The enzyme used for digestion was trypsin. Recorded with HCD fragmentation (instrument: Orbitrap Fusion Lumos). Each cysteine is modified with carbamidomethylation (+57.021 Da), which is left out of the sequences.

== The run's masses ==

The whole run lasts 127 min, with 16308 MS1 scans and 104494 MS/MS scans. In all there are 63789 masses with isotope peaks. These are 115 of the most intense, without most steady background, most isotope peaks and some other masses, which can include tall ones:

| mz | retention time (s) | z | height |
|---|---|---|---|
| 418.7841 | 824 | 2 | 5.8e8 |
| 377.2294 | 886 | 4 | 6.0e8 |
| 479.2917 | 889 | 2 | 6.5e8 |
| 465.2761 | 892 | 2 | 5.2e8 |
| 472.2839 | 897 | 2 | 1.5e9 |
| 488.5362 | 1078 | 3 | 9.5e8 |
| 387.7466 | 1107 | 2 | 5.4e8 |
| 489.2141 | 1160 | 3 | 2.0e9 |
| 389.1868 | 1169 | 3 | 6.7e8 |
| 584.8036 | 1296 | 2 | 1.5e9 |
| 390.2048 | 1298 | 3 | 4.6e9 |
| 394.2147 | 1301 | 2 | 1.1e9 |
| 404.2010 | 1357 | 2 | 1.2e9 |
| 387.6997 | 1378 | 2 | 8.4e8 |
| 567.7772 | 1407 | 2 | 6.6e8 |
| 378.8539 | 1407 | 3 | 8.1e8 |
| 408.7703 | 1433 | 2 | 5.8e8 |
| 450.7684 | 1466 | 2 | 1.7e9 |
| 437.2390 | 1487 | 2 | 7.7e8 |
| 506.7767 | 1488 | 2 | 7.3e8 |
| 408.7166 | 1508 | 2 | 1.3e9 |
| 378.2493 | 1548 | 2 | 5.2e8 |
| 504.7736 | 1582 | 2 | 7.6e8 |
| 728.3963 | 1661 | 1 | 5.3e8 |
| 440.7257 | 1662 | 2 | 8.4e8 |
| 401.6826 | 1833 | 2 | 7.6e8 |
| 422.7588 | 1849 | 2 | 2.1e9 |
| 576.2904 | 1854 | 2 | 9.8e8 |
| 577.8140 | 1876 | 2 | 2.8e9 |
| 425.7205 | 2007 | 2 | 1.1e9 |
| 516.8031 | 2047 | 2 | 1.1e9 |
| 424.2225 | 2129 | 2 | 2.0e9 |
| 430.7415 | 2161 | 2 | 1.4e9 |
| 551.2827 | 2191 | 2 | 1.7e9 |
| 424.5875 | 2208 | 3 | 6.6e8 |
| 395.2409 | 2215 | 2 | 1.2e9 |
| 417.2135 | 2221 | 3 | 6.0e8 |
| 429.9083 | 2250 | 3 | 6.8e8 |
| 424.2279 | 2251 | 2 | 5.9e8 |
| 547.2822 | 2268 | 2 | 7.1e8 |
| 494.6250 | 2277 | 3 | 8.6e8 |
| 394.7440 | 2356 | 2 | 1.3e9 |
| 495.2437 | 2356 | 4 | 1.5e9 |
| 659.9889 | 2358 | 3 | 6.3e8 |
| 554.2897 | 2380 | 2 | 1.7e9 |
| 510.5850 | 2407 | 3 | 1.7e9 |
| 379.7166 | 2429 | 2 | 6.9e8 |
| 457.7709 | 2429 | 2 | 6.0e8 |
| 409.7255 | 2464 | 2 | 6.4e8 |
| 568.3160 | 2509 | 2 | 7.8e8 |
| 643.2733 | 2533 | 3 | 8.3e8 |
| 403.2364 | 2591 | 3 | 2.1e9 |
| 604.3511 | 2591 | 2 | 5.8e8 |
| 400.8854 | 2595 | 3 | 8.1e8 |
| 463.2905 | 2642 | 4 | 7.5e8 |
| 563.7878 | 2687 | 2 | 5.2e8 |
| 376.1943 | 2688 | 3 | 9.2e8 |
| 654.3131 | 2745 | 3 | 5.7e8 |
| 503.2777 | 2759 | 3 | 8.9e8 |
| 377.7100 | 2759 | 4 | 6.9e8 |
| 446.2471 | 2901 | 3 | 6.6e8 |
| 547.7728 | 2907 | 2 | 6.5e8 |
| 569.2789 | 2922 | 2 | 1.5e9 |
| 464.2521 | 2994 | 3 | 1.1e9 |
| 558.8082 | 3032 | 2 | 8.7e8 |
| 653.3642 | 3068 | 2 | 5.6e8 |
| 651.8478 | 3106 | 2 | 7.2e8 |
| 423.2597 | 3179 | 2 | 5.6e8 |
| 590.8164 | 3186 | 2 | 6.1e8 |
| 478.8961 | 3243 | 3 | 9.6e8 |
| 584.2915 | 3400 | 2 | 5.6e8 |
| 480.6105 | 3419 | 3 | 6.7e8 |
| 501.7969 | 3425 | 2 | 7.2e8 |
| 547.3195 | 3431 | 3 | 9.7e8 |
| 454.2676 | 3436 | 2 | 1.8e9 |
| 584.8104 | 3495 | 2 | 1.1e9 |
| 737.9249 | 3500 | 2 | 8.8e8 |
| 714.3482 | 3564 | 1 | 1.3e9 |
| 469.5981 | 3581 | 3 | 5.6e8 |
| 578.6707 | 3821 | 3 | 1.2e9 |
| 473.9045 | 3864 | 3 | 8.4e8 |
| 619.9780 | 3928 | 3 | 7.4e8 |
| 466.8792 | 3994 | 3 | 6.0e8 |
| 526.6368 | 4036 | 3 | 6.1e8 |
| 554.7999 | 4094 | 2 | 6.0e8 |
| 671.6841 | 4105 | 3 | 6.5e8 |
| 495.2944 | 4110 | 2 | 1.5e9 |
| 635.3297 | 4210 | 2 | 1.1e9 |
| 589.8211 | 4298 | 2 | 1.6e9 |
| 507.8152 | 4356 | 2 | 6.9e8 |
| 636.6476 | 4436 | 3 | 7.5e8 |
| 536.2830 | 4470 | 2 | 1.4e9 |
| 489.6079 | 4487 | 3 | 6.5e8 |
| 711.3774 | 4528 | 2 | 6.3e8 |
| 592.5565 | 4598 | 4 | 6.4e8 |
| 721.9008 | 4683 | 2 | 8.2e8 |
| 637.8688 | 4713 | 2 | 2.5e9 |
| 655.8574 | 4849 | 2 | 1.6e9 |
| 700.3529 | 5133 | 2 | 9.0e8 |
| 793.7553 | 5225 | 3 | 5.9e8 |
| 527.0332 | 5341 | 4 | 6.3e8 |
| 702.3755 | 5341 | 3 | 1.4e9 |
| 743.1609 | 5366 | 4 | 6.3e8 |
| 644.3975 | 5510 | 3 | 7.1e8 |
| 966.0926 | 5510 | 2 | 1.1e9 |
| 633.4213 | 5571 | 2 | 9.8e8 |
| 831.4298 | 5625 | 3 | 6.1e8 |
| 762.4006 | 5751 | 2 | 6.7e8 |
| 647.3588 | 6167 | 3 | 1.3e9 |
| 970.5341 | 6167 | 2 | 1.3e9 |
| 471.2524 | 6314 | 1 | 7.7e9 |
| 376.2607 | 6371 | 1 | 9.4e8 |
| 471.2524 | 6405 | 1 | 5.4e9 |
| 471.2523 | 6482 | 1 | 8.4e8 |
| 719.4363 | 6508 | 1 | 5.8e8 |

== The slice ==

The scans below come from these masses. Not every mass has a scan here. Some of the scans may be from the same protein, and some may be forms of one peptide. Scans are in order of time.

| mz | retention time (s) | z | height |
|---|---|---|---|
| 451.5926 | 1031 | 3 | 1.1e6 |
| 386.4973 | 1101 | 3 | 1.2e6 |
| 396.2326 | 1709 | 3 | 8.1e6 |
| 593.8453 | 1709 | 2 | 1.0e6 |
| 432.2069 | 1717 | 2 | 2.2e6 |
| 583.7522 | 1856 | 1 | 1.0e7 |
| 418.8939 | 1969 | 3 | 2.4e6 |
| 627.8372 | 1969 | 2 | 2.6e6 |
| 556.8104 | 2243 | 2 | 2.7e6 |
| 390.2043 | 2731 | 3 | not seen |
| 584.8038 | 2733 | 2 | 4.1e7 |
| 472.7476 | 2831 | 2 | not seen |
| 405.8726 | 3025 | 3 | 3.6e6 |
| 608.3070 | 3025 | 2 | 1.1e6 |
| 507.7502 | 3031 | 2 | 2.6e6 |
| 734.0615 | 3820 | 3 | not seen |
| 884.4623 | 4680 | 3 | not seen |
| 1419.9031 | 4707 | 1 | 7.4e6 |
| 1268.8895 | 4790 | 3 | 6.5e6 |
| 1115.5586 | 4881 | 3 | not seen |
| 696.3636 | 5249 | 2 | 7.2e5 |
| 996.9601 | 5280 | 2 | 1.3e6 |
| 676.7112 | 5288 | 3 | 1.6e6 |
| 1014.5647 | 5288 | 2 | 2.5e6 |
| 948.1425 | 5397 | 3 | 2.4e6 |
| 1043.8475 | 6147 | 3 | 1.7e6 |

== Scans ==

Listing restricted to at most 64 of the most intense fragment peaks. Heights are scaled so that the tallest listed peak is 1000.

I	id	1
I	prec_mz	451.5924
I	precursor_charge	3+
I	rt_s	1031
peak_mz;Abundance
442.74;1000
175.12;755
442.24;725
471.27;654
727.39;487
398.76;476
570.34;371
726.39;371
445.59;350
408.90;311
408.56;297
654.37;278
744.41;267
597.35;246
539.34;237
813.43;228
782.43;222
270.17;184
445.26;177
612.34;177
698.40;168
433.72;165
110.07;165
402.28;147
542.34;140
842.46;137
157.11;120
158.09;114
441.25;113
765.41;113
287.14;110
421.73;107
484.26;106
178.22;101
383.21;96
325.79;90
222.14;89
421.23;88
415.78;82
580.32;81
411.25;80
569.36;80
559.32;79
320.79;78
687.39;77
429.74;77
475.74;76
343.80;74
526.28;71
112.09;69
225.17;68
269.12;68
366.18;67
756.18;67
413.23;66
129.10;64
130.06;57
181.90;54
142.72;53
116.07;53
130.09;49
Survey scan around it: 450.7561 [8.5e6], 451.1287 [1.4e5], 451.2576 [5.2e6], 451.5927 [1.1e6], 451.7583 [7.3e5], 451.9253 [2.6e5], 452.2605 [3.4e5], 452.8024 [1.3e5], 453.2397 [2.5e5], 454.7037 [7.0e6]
Likeliest peptide: ARGSVVQDHVRK at M+1 (90%)
Fragment ions: 402.28 [y3 +VRK], 539.34 [y4 +H], 270.17 [y4^2], 654.37 [y5 +D], 782.43 [y6 +Q], 441.25 [y7^2 +V], 471.27 [b5], 570.34 [b6 +V], 698.40 [b7 +Q], 813.43 [b8 +D], 475.74 [b9^2 +H], 129.10 [y1-18], 130.09 [y1-17], 765.41 [y6-17], 383.21 [y6-17^2], 542.34 [a6], 445.26 [precursor-18^3], 110.07 [imm. H], 112.09 [imm. R-17], 445.59 [precursor-18^3 iso1]

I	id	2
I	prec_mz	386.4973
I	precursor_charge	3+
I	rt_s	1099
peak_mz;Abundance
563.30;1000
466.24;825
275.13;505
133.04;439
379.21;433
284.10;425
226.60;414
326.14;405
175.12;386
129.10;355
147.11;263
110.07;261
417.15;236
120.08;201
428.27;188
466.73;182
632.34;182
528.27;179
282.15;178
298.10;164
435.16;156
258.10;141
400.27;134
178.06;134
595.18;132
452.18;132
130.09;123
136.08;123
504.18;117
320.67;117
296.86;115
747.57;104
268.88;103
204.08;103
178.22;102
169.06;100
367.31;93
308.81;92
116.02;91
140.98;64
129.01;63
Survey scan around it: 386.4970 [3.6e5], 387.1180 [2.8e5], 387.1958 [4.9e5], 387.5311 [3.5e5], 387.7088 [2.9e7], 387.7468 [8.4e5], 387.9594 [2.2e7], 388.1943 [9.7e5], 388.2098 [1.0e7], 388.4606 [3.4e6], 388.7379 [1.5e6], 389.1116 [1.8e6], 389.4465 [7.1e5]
Likeliest peptide: HHCCPSGFR (99%)
Fragment ions: 175.12 [y1 +R], 379.21 [y3 +GF], 466.24 [y4 +S], 563.30 [y5 +P], 282.15 [y5^2], 275.13 [b2 +HH], 435.16 [b3 +C], 595.18 [b4 +C], 298.10 [b4^2], 417.15 [b3-18], 110.07 [imm. H], 120.08 [imm. F], 133.04 [imm. C(cam)]

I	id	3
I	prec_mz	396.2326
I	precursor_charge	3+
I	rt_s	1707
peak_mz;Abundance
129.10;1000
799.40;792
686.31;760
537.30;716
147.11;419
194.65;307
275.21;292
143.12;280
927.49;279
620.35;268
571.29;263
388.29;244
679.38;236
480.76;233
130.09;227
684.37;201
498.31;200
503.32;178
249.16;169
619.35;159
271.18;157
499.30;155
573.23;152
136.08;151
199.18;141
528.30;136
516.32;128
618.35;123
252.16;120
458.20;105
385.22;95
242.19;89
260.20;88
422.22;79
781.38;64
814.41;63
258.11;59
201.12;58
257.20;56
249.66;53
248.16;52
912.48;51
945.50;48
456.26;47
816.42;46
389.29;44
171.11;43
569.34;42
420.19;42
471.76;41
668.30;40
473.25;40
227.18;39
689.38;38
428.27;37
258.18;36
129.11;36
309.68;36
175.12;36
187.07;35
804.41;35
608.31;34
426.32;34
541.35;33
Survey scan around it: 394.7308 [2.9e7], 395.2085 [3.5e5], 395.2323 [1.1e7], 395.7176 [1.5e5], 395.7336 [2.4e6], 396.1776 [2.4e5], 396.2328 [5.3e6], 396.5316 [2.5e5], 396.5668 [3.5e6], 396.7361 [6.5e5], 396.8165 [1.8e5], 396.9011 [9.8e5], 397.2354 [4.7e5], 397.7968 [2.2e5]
Likeliest peptide: LLRDADDLKK (99%)
Fragment ions: 147.11 [y1 +K], 275.21 [y2 +K], 388.29 [y3 +L], 194.65 [y3^2], 503.32 [y4 +D], 252.16 [y4^2], 618.35 [y5 +D], 309.68 [y5^2], 689.38 [y6 +A], 804.41 [y7 +D], 480.76 [y8^2 +R], 537.30 [y9^2 +L], 227.18 [b2 +LL], 498.31 [b4 +RD], 249.66 [b4^2], 569.34 [b5 +A], 684.37 [b6 +D], 799.40 [b7 +D], 912.48 [b8 +L], 129.10 [y1-18], 130.09 [y1-17], 257.20 [y2-18], 258.18 [y2-17], 471.76 [y8-18^2], 528.30 [y9-18^2], 781.38 [b7-18], 199.18 [a2], 187.07 [internal-DA], 242.19 [internal-LK], 385.22 [internal-LRD], 456.26 [internal-LRDA], 458.20 [internal-RDAD], 129.11 [imm. R]

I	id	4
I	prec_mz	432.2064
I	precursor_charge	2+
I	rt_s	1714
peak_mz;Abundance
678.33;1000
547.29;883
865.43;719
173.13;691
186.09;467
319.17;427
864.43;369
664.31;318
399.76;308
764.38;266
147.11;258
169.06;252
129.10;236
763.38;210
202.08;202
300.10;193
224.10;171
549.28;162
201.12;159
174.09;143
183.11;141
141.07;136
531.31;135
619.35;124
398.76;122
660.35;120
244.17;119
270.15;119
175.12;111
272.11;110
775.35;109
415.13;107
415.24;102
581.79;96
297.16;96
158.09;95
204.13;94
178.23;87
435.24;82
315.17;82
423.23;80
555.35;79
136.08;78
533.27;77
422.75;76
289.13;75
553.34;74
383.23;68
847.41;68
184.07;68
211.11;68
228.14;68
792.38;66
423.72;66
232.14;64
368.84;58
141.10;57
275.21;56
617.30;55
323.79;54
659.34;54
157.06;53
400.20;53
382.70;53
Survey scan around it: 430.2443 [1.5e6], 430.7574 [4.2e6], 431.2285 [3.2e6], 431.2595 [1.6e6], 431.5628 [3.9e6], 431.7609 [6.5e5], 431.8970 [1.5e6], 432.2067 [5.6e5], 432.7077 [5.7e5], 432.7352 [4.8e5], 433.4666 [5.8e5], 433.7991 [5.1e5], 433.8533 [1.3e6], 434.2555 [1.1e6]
Likeliest peptide: ANMDLSGR (99%)
Fragment ions: 175.12 [y1 +R], 232.14 [y2 +G], 319.17 [y3 +S], 547.29 [y5 +DL], 678.33 [y6 +M], 792.38 [y7 +N], 186.09 [b2 +AN], 169.06 [b2-17], 300.10 [b3-17], 415.13 [b4-17], 158.09 [a2], 289.13 [a3]
Probably co-isolated: INSITVDNCKK, charge 3, m/z 431.23; its peaks: 147.11 [y1], 228.14 [b2], 315.17 [b3], 435.24 [y3], 549.28 [y4], 664.31 [y5], 763.38 [y6], 864.43 [y7]

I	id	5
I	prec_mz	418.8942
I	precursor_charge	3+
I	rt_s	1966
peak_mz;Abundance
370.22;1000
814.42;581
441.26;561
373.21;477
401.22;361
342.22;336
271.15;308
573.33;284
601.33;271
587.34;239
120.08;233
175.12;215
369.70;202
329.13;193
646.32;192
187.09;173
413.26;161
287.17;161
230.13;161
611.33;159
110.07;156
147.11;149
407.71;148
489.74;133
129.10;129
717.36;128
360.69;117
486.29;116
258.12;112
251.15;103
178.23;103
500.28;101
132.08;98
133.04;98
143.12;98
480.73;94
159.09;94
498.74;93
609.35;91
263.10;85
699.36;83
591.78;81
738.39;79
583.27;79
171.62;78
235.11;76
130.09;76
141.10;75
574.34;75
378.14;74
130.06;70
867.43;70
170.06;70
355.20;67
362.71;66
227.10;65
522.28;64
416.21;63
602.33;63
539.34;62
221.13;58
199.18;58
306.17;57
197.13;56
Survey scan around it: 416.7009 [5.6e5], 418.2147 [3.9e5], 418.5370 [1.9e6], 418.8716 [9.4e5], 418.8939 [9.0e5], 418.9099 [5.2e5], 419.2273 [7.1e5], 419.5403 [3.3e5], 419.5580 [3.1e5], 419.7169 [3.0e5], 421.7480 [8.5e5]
Likeliest peptide: RNVAPACLPEK (99%)
Fragment ions: 147.11 [y1 +K], 373.21 [y3 +PE], 486.29 [y4 +L], 646.32 [y5 +C], 717.36 [y6 +A], 814.42 [y7 +P], 407.71 [y7^2], 271.15 [b2 +RN], 370.22 [b3 +V], 441.26 [b4 +A], 221.13 [b4^2], 609.35 [b6 +PA], 129.10 [y1-18], 130.09 [y1-17], 355.20 [y3-18], 342.22 [a3], 413.26 [a4], 227.10 [internal-PE], 329.13 [internal-PAC], 133.04 [imm. C(cam)]

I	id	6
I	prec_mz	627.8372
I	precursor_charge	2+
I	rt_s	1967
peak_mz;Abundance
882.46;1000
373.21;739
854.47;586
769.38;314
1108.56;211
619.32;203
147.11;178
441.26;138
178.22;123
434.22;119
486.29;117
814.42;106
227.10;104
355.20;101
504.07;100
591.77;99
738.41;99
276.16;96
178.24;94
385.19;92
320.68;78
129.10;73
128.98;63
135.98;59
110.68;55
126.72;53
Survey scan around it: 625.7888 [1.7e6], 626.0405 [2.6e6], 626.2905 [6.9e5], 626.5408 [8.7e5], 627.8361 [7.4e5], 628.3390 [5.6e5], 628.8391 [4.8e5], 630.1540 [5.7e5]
Same neutral mass as scan 5, at another charge and at about the same time. Shared peaks include scan 5's b4, y1, y3, y4 and y7.
Likeliest peptide: RNVAPACLPEK (99%)
Fragment ions: 147.11 [y1 +K], 276.16 [y2 +E], 373.21 [y3 +P], 486.29 [y4 +L], 814.42 [y7 +PAC], 441.26 [b4], 769.38 [b7 +PAC], 385.19 [b7^2], 882.46 [b8 +L], 1108.56 [b10 +PE], 129.10 [y1-18], 355.20 [y3-18], 434.22 [y8-18^2], 854.47 [a8], 619.32 [precursor-17^2], 227.10 [internal-PE]

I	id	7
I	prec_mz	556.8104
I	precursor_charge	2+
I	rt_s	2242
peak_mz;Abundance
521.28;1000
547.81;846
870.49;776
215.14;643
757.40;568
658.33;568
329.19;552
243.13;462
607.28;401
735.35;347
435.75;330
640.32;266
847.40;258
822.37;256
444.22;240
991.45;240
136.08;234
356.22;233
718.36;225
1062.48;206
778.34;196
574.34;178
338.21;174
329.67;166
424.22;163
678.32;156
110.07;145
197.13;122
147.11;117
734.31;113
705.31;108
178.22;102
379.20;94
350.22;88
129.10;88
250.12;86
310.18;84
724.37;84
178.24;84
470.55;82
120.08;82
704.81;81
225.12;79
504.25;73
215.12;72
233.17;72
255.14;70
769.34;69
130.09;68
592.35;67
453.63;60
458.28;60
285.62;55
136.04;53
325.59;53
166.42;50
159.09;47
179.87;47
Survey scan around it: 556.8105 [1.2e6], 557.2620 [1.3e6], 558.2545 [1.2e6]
Likeliest peptide: EIIVHPNYK (99%)
Fragment ions: 147.11 [y1 +K], 310.18 [y2 +Y], 424.22 [y3 +N], 521.28 [y4 +P], 658.33 [y5 +H], 329.67 [y5^2], 757.40 [y6 +V], 379.20 [y6^2], 870.49 [y7 +I], 435.75 [y7^2], 243.13 [b2 +EI], 356.22 [b3 +I], 592.35 [b5 +VH], 129.10 [y1-18], 130.09 [y1-17], 504.25 [y4-17], 225.12 [b2-18], 338.21 [b3-18], 574.34 [b5-18], 215.14 [a2], 547.81 [precursor-18^2], 110.07 [imm. H], 136.08 [imm. Y]
Probably co-isolated: IFRDGEESGAYDGPR, charge 3, m/z 556.93; its peaks: 329.19 [y3], 444.22 [y4], 607.28 [y5], 678.32 [y6], 718.36 [b6], 735.35 [y7], 822.37 [y8], 847.40 [b7], 991.45 [b9], 1062.48 [b10]

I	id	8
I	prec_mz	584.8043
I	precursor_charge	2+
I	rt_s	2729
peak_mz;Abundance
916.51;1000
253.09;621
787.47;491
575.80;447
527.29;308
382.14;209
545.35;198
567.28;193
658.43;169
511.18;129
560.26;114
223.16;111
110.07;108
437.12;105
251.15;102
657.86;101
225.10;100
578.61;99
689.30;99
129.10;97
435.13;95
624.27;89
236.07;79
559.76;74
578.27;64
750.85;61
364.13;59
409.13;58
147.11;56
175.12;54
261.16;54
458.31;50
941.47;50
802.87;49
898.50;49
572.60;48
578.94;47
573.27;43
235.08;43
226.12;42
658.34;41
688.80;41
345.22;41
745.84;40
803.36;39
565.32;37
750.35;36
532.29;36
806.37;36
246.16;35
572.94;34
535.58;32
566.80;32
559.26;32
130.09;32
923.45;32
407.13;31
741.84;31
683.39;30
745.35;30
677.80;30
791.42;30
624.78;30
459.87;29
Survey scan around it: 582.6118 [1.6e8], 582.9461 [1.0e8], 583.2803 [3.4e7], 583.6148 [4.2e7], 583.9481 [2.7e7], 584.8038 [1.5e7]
Likeliest peptide: DHEELSLVAR (99%)
Fragment ions: 175.12 [y1 +R], 246.16 [y2 +A], 345.22 [y3 +V], 458.31 [y4 +L], 545.35 [y5 +S], 658.43 [y6 +L], 787.47 [y7 +E], 916.51 [y8 +E], 527.29 [y9^2 +H], 253.09 [b2 +DH], 382.14 [b3 +E], 511.18 [b4 +E], 624.27 [b5 +L], 923.45 [b8 +SLV], 898.50 [y8-18], 235.08 [b2-18], 364.13 [b3-18], 806.37 [b7-18], 225.10 [a2], 575.80 [precursor-18^2], 110.07 [imm. H]

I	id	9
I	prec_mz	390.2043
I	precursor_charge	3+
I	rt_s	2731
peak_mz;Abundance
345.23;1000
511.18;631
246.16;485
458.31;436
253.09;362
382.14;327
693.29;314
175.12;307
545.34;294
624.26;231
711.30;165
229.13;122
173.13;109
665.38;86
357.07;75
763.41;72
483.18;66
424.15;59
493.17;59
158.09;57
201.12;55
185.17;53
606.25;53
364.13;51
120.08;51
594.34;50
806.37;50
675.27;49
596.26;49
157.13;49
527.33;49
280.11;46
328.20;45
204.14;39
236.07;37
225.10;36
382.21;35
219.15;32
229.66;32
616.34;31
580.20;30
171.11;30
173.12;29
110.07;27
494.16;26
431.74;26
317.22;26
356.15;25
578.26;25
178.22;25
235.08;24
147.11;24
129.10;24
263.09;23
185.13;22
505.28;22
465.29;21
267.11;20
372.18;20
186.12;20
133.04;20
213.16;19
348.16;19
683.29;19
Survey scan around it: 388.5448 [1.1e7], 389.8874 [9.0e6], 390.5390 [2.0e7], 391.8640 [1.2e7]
Same neutral mass as scan 8, at another charge and at about the same time. Shared peaks include scan 8's b3, b4, b5, y1, y2, y3, y4 and y5.
Likeliest peptide: DHEELSLVAR (99%)
Fragment ions: 175.12 [y1 +R], 246.16 [y2 +A], 345.23 [y3 +V], 173.12 [y3^2], 458.31 [y4 +L], 229.66 [y4^2], 545.34 [y5 +S], 253.09 [b2 +DH], 382.14 [b3 +E], 511.18 [b4 +E], 624.26 [b5 +L], 711.30 [b6 +S], 356.15 [b6^2], 158.09 [y1-17], 229.13 [y2-17], 328.20 [y3-17], 527.33 [y5-18], 235.08 [b2-18], 364.13 [b3-18], 493.17 [b4-18], 606.25 [b5-18], 693.29 [b6-18], 806.37 [b7-18], 225.10 [a2], 483.18 [a4], 171.11 [internal-VA], 173.13 [internal-LS-28], 185.17 [internal-LV-28], 201.12 [internal-LS], 213.16 [internal-LV], 267.11 [internal-HE], 372.18 [internal-EEL], 110.07 [imm. H]

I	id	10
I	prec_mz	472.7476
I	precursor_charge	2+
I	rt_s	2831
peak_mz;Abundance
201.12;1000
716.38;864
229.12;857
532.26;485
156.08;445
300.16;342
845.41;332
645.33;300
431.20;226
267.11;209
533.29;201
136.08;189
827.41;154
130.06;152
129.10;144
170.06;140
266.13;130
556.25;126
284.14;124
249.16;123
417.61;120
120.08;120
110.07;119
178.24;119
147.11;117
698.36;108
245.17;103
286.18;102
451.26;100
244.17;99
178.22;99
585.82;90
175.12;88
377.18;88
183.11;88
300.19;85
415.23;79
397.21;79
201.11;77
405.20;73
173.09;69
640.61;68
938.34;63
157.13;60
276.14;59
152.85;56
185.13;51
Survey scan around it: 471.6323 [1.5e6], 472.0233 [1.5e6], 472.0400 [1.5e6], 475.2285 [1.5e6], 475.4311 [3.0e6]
Likeliest peptide: VEALTFQH (99%)
Fragment ions: 156.08 [y1 +H], 284.14 [y2 +Q], 431.20 [y3 +F], 532.26 [y4 +T], 645.33 [y5 +L], 716.38 [y6 +A], 845.41 [y7 +E], 229.12 [b2 +VE], 300.16 [b3 +A], 266.13 [y2-18], 267.11 [y2-17], 698.36 [y6-18], 827.41 [y7-18], 201.12 [a2], 157.13 [internal-AL-28], 185.13 [internal-AL], 276.14 [internal-FQ], 286.18 [internal-ALT], 110.07 [imm. H], 120.08 [imm. F]

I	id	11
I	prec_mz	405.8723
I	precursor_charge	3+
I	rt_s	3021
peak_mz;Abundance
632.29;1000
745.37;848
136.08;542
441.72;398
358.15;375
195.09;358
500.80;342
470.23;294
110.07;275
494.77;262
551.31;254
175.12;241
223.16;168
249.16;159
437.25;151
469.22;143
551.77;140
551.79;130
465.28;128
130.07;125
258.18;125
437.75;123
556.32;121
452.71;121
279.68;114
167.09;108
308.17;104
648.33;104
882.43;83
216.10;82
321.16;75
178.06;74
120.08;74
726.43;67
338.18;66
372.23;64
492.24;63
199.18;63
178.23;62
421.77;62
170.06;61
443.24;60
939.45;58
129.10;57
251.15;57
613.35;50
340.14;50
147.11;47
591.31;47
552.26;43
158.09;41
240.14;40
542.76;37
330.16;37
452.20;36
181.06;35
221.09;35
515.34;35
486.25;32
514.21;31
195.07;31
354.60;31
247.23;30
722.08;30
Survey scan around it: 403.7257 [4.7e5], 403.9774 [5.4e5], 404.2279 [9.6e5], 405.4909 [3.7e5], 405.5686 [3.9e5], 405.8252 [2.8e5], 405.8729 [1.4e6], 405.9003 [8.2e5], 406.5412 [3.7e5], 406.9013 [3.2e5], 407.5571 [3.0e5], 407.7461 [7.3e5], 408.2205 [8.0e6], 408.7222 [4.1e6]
Likeliest peptide: LYGHIYMYR (99%)
Fragment ions: 175.12 [y1 +R], 338.18 [y2 +Y], 469.22 [y3 +M], 632.29 [y4 +Y], 745.37 [y5 +I], 882.43 [y6 +H], 441.72 [y6^2], 939.45 [y7 +G], 470.23 [y7^2], 158.09 [y1-17], 321.16 [y2-17], 452.20 [y3-17], 249.16 [a2], 167.09 [internal-GH-28], 195.09 [internal-GH], 221.09 [internal-YG], 223.16 [internal-HI-28], 251.15 [internal-HI], 308.17 [internal-GHI], 358.15 [internal-YGH], 110.07 [imm. H], 136.08 [imm. Y]

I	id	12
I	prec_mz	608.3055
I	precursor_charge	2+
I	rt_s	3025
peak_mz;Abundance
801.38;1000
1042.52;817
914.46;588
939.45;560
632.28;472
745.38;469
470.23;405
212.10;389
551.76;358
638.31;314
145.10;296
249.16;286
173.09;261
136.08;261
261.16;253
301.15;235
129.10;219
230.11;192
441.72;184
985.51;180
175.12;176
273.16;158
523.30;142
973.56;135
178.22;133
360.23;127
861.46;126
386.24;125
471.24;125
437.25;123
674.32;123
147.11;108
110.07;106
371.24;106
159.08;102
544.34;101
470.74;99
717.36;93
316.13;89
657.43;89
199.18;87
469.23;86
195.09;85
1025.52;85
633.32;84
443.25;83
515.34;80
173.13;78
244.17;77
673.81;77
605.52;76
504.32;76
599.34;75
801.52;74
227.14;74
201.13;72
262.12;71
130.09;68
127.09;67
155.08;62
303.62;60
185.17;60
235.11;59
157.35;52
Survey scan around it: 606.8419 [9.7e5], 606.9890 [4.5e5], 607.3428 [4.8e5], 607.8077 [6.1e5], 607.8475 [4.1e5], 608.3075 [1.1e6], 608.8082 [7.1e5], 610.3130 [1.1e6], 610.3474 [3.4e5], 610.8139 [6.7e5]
The same neutral mass as scan 11, in a different charge state and at about the same time. Recurring here: that scan's y1, y3, y4, y5, y6^2, y7 and y7^2.
Likeliest peptide: LYGHIYMYR (99%)
Fragment ions: 175.12 [y1 +R], 469.23 [y3 +MY], 632.28 [y4 +Y], 745.38 [y5 +I], 441.72 [y6^2 +H], 939.45 [y7 +G], 470.23 [y7^2], 551.76 [y8^2 +Y], 471.24 [b4], 249.16 [a2], 110.07 [imm. H], 136.08 [imm. Y]
Probably co-isolated: ATGALYDYVNK, charge 2, m/z 607.81; its peaks: 147.11 [y1], 173.09 [b2], 230.11 [b3], 261.16 [y2], 301.15 [b4], 360.23 [y3], 638.31 [y5], 801.38 [y6], 914.46 [y7], 985.51 [y8], 1042.52 [y9]

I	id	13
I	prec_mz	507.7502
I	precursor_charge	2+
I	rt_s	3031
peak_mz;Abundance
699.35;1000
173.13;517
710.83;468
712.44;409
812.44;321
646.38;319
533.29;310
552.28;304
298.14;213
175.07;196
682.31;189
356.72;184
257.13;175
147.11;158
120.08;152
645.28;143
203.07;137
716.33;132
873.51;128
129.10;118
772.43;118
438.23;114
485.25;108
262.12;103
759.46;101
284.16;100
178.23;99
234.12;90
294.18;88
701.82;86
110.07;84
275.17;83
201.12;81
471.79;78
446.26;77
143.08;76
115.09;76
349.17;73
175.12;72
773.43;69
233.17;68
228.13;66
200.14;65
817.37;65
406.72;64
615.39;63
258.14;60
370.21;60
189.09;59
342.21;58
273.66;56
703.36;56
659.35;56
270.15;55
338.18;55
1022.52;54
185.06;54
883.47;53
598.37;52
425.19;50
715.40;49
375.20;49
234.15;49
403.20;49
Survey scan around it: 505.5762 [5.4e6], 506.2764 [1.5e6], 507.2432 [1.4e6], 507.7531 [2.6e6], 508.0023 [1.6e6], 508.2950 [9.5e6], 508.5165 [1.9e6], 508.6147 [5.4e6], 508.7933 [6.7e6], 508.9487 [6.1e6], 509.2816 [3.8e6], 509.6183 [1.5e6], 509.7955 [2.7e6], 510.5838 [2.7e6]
Likeliest peptide: DSLFNYQK (99%)
Fragment ions: 147.11 [y1 +K], 275.17 [y2 +Q], 438.23 [y3 +Y], 552.28 [y4 +N], 699.35 [y5 +F], 812.44 [y6 +L], 406.72 [y6^2], 203.07 [b2 +DS], 129.10 [y1-18], 258.14 [y2-17], 682.31 [y5-17], 185.06 [b2-18], 298.14 [b3-18], 175.07 [a2], 375.20 [internal-LFN], 425.19 [internal-FNY], 120.08 [imm. F]
Probably co-isolated: VGNRFETACFYR, charge 3, m/z 507.25; its peaks: 175.12 [y1], 338.18 [y2], 485.25 [y3], 645.28 [y4], 703.36 [b6], 817.37 [y6]

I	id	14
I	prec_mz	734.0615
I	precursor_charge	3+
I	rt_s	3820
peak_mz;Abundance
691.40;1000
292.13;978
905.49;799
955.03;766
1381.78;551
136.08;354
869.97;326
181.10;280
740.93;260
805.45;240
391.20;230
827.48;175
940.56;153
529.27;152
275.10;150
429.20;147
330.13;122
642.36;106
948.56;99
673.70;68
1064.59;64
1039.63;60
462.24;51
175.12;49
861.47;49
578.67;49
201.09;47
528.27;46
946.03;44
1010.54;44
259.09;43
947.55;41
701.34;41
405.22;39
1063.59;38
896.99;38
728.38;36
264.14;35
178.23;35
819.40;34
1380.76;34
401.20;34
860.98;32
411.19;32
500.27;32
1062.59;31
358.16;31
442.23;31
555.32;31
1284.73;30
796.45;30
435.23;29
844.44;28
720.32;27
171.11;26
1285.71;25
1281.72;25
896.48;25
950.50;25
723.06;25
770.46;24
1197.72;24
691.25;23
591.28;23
Likeliest peptide: YQVAEEVPSGTVIGKLPQER (99%)
Fragment ions: 175.12 [y1 +R], 529.27 [y4 +PQE], 642.36 [y5 +L], 827.48 [y7 +GK], 940.56 [y8 +I], 1039.63 [y9 +V], 1284.73 [y12 +SGT], 1381.78 [y13 +P], 691.40 [y13^2], 740.93 [y14^2 +V], 805.45 [y15^2 +E], 869.97 [y16^2 +E], 905.49 [y17^2 +A], 955.03 [y18^2 +V], 292.13 [b2 +YQ], 391.20 [b3 +V], 462.24 [b4 +A], 591.28 [b5 +E], 720.32 [b6 +E], 819.40 [b7 +V], 796.45 [y15-18^2], 861.47 [y16-17^2], 896.48 [y17-18^2], 946.03 [y18-18^2], 1010.54 [y19-17^2], 275.10 [b2-17], 264.14 [a2], 171.11 [internal-VA], 201.09 [internal-AE], 259.09 [internal-EE], 330.13 [internal-AEE], 358.16 [internal-EEV], 429.20 [internal-VAEE], 442.23 [internal-PSGTV], 555.32 [internal-PSGTVI], 136.08 [imm. Y], 896.99 [y17-18^2 iso1]

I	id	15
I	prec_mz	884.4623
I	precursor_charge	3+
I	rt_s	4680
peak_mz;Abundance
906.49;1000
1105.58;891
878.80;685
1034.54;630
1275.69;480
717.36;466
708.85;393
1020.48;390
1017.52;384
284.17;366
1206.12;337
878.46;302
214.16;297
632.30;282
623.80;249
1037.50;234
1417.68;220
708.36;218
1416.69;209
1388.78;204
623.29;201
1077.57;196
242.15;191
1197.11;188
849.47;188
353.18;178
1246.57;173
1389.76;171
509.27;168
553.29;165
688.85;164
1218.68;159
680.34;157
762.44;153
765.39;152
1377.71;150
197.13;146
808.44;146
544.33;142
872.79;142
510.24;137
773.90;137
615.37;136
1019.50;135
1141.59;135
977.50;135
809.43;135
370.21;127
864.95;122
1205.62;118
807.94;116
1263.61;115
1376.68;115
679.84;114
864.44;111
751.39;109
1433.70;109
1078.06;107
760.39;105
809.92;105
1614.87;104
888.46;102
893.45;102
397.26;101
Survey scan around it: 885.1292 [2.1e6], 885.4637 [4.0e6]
Likeliest peptide: QLQESLSHNPELGLAQGSFAFIHK (99%)
Fragment ions: 284.17 [y2 +HK], 397.26 [y3 +I], 544.33 [y4 +F], 762.44 [y6 +FA], 849.47 [y7 +S], 906.49 [y8 +G], 1034.54 [y9 +Q], 1105.58 [y10 +A], 553.29 [y10^2], 1218.68 [y11 +L], 1275.69 [y12 +G], 1388.78 [y13 +L], 1614.87 [y15 +PE], 807.94 [y15^2], 864.95 [y16^2 +N], 1141.59 [y21^2], 1205.62 [y22^2 +Q], 242.15 [b2 +QL], 370.21 [b3 +Q], 1037.50 [b9], 1263.61 [b11 +PE], 632.30 [b11^2], 1376.68 [b12 +L], 688.85 [b12^2], 1433.70 [b13 +G], 717.36 [b13^2], 773.90 [b14^2 +L], 809.43 [b15^2 +A], 888.46 [y8-18], 1017.52 [y9-17], 509.27 [y9-17^2], 1197.11 [y22-17^2], 353.18 [b3-17], 1019.50 [b9-18], 1020.48 [b9-17], 510.24 [b9-18^2], 1246.57 [b11-17], 623.29 [b11-18^2], 623.80 [b11-17^2], 679.84 [b12-18^2], 680.34 [b12-17^2], 1416.69 [b13-17], 708.36 [b13-18^2], 708.85 [b13-17^2], 765.39 [b14-17^2], 864.44 [b16-18^2], 893.45 [b17-17^2], 214.16 [a2], 878.46 [precursor-18^3], 878.80 [precursor-17^3], 808.44 [y15^2 iso1], 1417.68 [b13-17 iso1]

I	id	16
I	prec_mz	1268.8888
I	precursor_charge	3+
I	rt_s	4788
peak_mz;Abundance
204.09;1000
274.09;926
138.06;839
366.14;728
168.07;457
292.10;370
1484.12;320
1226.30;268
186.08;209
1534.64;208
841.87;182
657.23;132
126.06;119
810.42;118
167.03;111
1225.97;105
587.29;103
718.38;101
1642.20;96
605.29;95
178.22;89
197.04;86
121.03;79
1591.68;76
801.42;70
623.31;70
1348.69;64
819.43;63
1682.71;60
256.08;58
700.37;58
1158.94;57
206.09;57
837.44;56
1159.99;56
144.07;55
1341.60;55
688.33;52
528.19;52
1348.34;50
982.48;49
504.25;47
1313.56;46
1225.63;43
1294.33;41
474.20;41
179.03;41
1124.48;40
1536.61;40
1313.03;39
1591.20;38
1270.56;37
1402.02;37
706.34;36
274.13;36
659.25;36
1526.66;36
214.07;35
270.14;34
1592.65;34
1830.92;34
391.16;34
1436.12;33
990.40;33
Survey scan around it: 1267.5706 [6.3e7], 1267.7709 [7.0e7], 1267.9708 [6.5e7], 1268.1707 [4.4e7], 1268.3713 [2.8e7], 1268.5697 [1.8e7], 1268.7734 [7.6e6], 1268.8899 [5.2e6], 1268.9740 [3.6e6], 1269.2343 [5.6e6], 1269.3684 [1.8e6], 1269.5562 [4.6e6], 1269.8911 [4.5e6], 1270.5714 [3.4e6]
Likeliest peptide: LSSSFTITPNMFCAGYDTQPEDACQGDSGGPHVTR at M+1 (90%)
Fragment ions: 810.42 [y8], 982.48 [y10 +GD], 1270.56 [y12 +CQ], 1341.60 [y13 +A], 1682.71 [y16 +PED], 841.87 [y16^2], 1313.03 [y24^2], 1484.12 [y27^2 +PNM], 1534.64 [y28^2 +T], 1591.20 [y29^2 +I], 623.31 [b6], 837.44 [b8 +IT], 270.14 [b3-18], 504.25 [b5-18], 605.29 [b6-18], 718.38 [b7-18], 819.43 [b8-18]

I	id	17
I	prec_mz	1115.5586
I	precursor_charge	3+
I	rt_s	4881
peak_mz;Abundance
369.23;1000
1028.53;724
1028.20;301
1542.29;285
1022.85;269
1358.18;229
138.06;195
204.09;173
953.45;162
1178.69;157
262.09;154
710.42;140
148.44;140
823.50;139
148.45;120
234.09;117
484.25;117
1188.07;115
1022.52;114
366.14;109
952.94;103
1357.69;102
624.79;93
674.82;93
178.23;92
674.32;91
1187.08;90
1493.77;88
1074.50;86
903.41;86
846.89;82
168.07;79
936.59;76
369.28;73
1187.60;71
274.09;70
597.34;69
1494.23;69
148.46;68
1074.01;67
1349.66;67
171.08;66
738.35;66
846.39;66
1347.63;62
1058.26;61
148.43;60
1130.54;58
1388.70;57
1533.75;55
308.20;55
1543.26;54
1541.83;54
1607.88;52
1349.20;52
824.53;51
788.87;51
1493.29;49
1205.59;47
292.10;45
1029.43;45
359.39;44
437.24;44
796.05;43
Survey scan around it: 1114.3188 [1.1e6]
Likeliest peptide: CTPPIEVSQCHEAVQTDNVNQLLLLDPPR at M+1 (80%) or CTPPIEVSQCHEAVQ[Deamidated]TDNVNQLLLLDPPR (5%)
Deamidation and a 13C precursor both add about 1 Da.
Fragment ions under the best match: 369.23 [y3 +PPR], 484.25 [y4 +D], 597.34 [y5 +L], 710.42 [y6 +L], 823.50 [y7 +L], 936.59 [y8 +L], 1178.69 [y10 +NQ], 1607.88 [y14], 1028.20 [y27^3], 262.09 [b2 +CT], 1074.50 [b19-18^2], 234.09 [a2], 308.20 [internal-PPI], 437.24 [internal-PPIE], 1028.53 [y27^3 iso1]

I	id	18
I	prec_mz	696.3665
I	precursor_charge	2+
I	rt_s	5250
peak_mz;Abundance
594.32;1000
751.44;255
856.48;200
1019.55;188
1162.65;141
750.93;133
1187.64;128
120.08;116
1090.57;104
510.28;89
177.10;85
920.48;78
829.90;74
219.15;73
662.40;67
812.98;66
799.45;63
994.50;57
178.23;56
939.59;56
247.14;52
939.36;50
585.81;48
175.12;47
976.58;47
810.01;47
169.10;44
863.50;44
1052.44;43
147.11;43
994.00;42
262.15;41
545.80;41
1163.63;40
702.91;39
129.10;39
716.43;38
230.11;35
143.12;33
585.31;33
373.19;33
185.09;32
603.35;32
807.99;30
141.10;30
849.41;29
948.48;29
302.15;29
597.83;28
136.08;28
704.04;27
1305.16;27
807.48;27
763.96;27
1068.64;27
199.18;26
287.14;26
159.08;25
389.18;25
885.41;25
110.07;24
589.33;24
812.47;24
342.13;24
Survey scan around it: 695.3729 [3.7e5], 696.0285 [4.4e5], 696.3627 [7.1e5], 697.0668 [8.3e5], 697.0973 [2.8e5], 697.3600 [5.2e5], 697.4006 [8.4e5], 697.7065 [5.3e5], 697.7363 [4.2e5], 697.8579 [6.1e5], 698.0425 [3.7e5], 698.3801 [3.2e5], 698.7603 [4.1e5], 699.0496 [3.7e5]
Likeliest peptide: GFPAYGHNFILR (99%)
Fragment ions: 175.12 [y1 +R], 662.40 [y5], 856.48 [y7 +GH], 1019.55 [y8 +Y], 510.28 [y8^2], 545.80 [y9^2 +A], 1187.64 [y10 +P], 594.32 [y10^2], 373.19 [b4], 585.81 [y10-17^2], 177.10 [a2], 141.10 [internal-PA-28], 169.10 [internal-PA], 110.07 [imm. H], 120.08 [imm. F], 136.08 [imm. Y]

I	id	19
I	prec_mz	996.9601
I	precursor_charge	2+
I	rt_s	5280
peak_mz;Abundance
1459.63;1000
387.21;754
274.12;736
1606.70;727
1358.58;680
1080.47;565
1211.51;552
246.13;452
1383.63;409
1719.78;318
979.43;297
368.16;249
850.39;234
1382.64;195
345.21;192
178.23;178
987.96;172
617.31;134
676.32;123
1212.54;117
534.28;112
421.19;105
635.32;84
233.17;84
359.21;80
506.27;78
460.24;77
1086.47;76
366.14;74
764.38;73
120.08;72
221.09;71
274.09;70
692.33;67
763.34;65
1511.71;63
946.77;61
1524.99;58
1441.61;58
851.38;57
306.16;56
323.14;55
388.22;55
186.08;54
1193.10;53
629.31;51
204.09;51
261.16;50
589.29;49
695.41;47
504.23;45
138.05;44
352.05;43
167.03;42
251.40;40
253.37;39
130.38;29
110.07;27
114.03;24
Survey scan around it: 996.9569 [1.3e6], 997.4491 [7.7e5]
Likeliest peptide: CLLFTFMTESSSEDPTK (90%)
Fragment ions: 345.21 [y3 +PTK], 460.24 [y4 +D], 676.32 [y6 +SE], 763.34 [y7 +S], 979.43 [y9 +ES], 1080.47 [y10 +T], 1211.51 [y11 +M], 1358.58 [y12 +F], 1459.63 [y13 +T], 1606.70 [y14 +F], 1719.78 [y15 +L], 274.12 [b2 +CL], 387.21 [b3 +L], 534.28 [b4 +F], 635.32 [b5 +T], 1441.61 [y13-18], 851.38 [y15-18^2], 617.31 [b5-18], 764.38 [b6-18], 1212.54 [b10-18], 246.13 [a2], 359.21 [a3], 233.17 [internal-LF-28], 261.16 [internal-LF], 120.08 [imm. F]

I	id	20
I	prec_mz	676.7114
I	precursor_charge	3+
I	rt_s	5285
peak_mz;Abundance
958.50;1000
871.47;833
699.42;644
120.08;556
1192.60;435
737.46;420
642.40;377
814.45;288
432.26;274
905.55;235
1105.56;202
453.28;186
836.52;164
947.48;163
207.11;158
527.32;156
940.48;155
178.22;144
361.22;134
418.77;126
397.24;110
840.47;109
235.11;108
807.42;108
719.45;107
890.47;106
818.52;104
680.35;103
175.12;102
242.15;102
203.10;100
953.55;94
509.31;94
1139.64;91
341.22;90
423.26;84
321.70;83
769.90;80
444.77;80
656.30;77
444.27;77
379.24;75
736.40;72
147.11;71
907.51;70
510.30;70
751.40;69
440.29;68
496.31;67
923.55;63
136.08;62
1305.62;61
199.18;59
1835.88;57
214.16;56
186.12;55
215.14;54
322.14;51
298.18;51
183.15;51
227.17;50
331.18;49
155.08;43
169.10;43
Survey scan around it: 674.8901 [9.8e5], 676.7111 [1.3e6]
Likeliest peptide: QLVVSPLVSFSGDGPIASVR (99%)
Fragment ions: 175.12 [y1 +R], 361.22 [y3 +SV], 432.26 [y4 +A], 642.40 [y6 +PI], 321.70 [y6^2], 699.42 [y7 +G], 814.45 [y8 +D], 871.47 [y9 +G], 958.50 [y10 +S], 1105.56 [y11 +F], 1192.60 [y12 +S], 751.40 [y15^2 +PLV], 242.15 [b2 +QL], 341.22 [b3 +V], 440.29 [b4 +V], 527.32 [b5 +S], 737.46 [b7 +PL], 836.52 [b8 +V], 923.55 [b9 +S], 940.48 [y10-18], 423.26 [b4-17], 509.31 [b5-18], 510.30 [b5-17], 719.45 [b7-18], 818.52 [b8-18], 905.55 [b9-18], 1139.64 [b11-18], 214.16 [a2], 155.08 [internal-GP], 207.11 [internal-SF-28], 235.11 [internal-SF], 298.18 [internal-SPL], 322.14 [internal-SFS], 397.24 [internal-VSPL], 120.08 [imm. F]

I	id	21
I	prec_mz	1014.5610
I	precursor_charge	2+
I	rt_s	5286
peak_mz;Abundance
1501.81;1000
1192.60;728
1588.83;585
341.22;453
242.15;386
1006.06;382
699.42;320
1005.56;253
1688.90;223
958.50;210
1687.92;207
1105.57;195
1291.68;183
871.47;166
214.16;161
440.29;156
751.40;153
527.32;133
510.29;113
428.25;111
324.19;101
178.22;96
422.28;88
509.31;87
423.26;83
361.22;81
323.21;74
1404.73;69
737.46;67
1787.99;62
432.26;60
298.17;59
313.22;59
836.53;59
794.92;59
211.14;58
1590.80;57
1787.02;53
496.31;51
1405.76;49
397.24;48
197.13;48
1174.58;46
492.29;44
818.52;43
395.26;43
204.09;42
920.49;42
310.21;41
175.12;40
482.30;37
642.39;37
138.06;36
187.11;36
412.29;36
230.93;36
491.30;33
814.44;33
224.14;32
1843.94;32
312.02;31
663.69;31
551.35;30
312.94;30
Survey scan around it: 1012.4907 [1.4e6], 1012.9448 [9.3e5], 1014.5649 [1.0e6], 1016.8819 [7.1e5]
The same neutral mass as scan 20, at another charge and at about the same time. Recurring here: scan 20's y4, y7, y8, y9, y10, y11, y12 and y15^2.
Likeliest peptide: QLVVSPLVSFSGDGPIASVR (99%)
Fragment ions: 175.12 [y1 +R], 361.22 [y3 +SV], 432.26 [y4 +A], 699.42 [y7 +GPI], 814.44 [y8 +D], 871.47 [y9 +G], 958.50 [y10 +S], 1105.57 [y11 +F], 1192.60 [y12 +S], 1291.68 [y13 +V], 1501.81 [y15 +PL], 751.40 [y15^2], 1588.83 [y16 +S], 794.92 [y16^2], 1687.92 [y17 +V], 242.15 [b2 +QL], 341.22 [b3 +V], 440.29 [b4 +V], 527.32 [b5 +S], 737.46 [b7 +PL], 836.53 [b8 +V], 1174.58 [y12-18], 224.14 [b2-18], 323.21 [b3-18], 324.19 [b3-17], 422.28 [b4-18], 423.26 [b4-17], 509.31 [b5-18], 510.29 [b5-17], 818.52 [b8-18], 214.16 [a2], 313.22 [a3], 412.29 [a4], 1005.56 [precursor-18^2], 187.11 [internal-VS], 211.14 [internal-PL], 298.17 [internal-SPL], 310.21 [internal-PLV], 397.24 [internal-VSPL], 1006.06 [precursor-18^2 iso1]

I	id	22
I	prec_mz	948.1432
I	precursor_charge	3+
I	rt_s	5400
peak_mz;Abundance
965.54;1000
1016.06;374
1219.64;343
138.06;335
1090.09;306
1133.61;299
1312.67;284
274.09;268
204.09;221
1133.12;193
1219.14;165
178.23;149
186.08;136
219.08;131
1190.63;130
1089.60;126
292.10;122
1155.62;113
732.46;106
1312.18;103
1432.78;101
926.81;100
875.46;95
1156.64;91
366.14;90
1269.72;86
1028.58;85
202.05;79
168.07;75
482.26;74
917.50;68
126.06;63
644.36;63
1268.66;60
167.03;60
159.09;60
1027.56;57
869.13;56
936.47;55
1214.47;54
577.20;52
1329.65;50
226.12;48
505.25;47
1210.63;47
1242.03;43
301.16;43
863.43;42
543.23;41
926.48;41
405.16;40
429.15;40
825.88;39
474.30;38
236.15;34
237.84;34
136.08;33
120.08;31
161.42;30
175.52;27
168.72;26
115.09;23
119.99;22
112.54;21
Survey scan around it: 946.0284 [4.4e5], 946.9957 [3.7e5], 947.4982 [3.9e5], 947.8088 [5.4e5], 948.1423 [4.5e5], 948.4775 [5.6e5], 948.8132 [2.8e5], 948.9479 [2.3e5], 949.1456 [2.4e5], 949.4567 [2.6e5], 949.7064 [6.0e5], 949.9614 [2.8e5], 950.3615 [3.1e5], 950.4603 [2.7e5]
Likeliest peptide: AM[Oxidation]WGDSFTPPVSTSFTTGGLRIPFPR at M+1 (90%)
Fragment ions: 965.54 [y18^2], 1016.06 [y19^2 +T], 1089.60 [y20^2 +F], 1133.12 [y21^2 +S], 1190.63 [y22^2 +D], 1219.14 [y23^2 +G], 1312.18 [y24^2 +W], 219.08 [b2 +AM[Oxidation]], 405.16 [b3 +W], 577.20 [b5 +GD], 1210.63 [y23-17^2], 926.48 [precursor-64^3], 482.26 [internal-PPVST], 120.08 [imm. F], 159.09 [imm. W], 926.81 [precursor-64^3 iso1], 1090.09 [y20^2 iso1], 1219.64 [y23^2 iso1]

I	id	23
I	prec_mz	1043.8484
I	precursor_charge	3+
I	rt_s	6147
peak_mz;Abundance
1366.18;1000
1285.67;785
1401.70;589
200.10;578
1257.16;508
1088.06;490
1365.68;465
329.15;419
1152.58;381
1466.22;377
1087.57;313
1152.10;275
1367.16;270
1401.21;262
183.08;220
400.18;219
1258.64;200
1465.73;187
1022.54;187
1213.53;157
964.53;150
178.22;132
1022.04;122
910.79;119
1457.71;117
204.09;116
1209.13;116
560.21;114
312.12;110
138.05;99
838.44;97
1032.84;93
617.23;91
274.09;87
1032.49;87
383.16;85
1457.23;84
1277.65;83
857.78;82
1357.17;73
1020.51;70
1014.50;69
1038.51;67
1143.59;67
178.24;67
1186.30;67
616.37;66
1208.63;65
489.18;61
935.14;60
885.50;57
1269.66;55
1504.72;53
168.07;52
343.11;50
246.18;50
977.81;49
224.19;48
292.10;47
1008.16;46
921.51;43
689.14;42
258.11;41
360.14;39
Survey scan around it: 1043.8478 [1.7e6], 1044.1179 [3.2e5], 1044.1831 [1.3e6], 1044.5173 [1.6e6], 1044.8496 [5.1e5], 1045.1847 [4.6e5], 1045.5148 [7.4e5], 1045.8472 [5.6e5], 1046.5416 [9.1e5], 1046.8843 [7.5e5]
Likeliest peptide: AQEACGPLEMDSALSVVQNLERDLQEVK (90%)
Fragment ions: 246.18 [y2 +VK], 616.37 [y5 +LQE], 885.50 [y15^2], 964.53 [y17^2 +SA], 1022.04 [y18^2 +D], 1087.57 [y19^2 +M], 1152.10 [y20^2 +E], 1208.63 [y21^2 +L], 1257.16 [y22^2 +P], 1285.67 [y23^2 +G], 1365.68 [y24^2 +C], 1401.21 [y25^2 +A], 1465.73 [y26^2 +E], 200.10 [b2 +AQ], 329.15 [b3 +E], 400.18 [b4 +A], 560.21 [b5 +C], 617.23 [b6 +G], 1143.59 [y20-17^2], 1357.17 [y24-17^2], 1457.23 [y26-17^2], 183.08 [b2-17], 312.12 [b3-17], 383.16 [b4-17], 258.11 [internal-QE], 489.18 [internal-QEAC], 1022.54 [y18^2 iso1], 1088.06 [y19^2 iso1], 1209.13 [y21^2 iso1], 1366.18 [y24^2 iso1], 1401.70 [y25^2 iso1], 1466.22 [y26^2 iso1]

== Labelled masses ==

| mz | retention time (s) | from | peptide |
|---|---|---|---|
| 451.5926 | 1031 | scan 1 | ARGSVVQDHVRK at M+1 |
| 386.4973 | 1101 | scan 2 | HHCCPSGFR |
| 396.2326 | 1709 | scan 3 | LLRDADDLKK |
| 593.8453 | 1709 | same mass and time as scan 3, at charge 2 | LLRDADDLKK |
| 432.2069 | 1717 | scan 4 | ANMDLSGR |
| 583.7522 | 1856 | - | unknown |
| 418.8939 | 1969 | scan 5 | RNVAPACLPEK |
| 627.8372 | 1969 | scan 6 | RNVAPACLPEK |
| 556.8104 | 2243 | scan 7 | EIIVHPNYK |
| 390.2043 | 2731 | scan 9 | DHEELSLVAR |
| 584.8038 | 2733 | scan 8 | DHEELSLVAR |
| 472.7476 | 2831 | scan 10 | VEALTFQH |
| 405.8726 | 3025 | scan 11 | LYGHIYMYR |
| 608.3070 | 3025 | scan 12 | LYGHIYMYR |
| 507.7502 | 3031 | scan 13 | DSLFNYQK |
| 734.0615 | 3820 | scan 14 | YQVAEEVPSGTVIGKLPQER |
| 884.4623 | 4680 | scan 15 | QLQESLSHNPELGLAQGSFAFIHK |
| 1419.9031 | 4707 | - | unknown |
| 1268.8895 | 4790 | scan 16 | LSSSFTITPNMFCAGYDTQPEDACQGDSGGPHVTR at M+1 |
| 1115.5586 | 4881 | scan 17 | CTPPIEVSQCHEAVQTDNVNQLLLLDPPR at M+1 (uncertain) |
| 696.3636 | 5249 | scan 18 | GFPAYGHNFILR |
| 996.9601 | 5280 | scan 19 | CLLFTFMTESSSEDPTK |
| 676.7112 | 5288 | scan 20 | QLVVSPLVSFSGDGPIASVR |
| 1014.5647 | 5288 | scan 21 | QLVVSPLVSFSGDGPIASVR |
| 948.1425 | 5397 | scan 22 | AM[Oxidation]WGDSFTPPVSTSFTTGGLRIPFPR at M+1 |
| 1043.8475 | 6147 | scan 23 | AQEACGPLEMDSALSVVQNLERDLQEVK |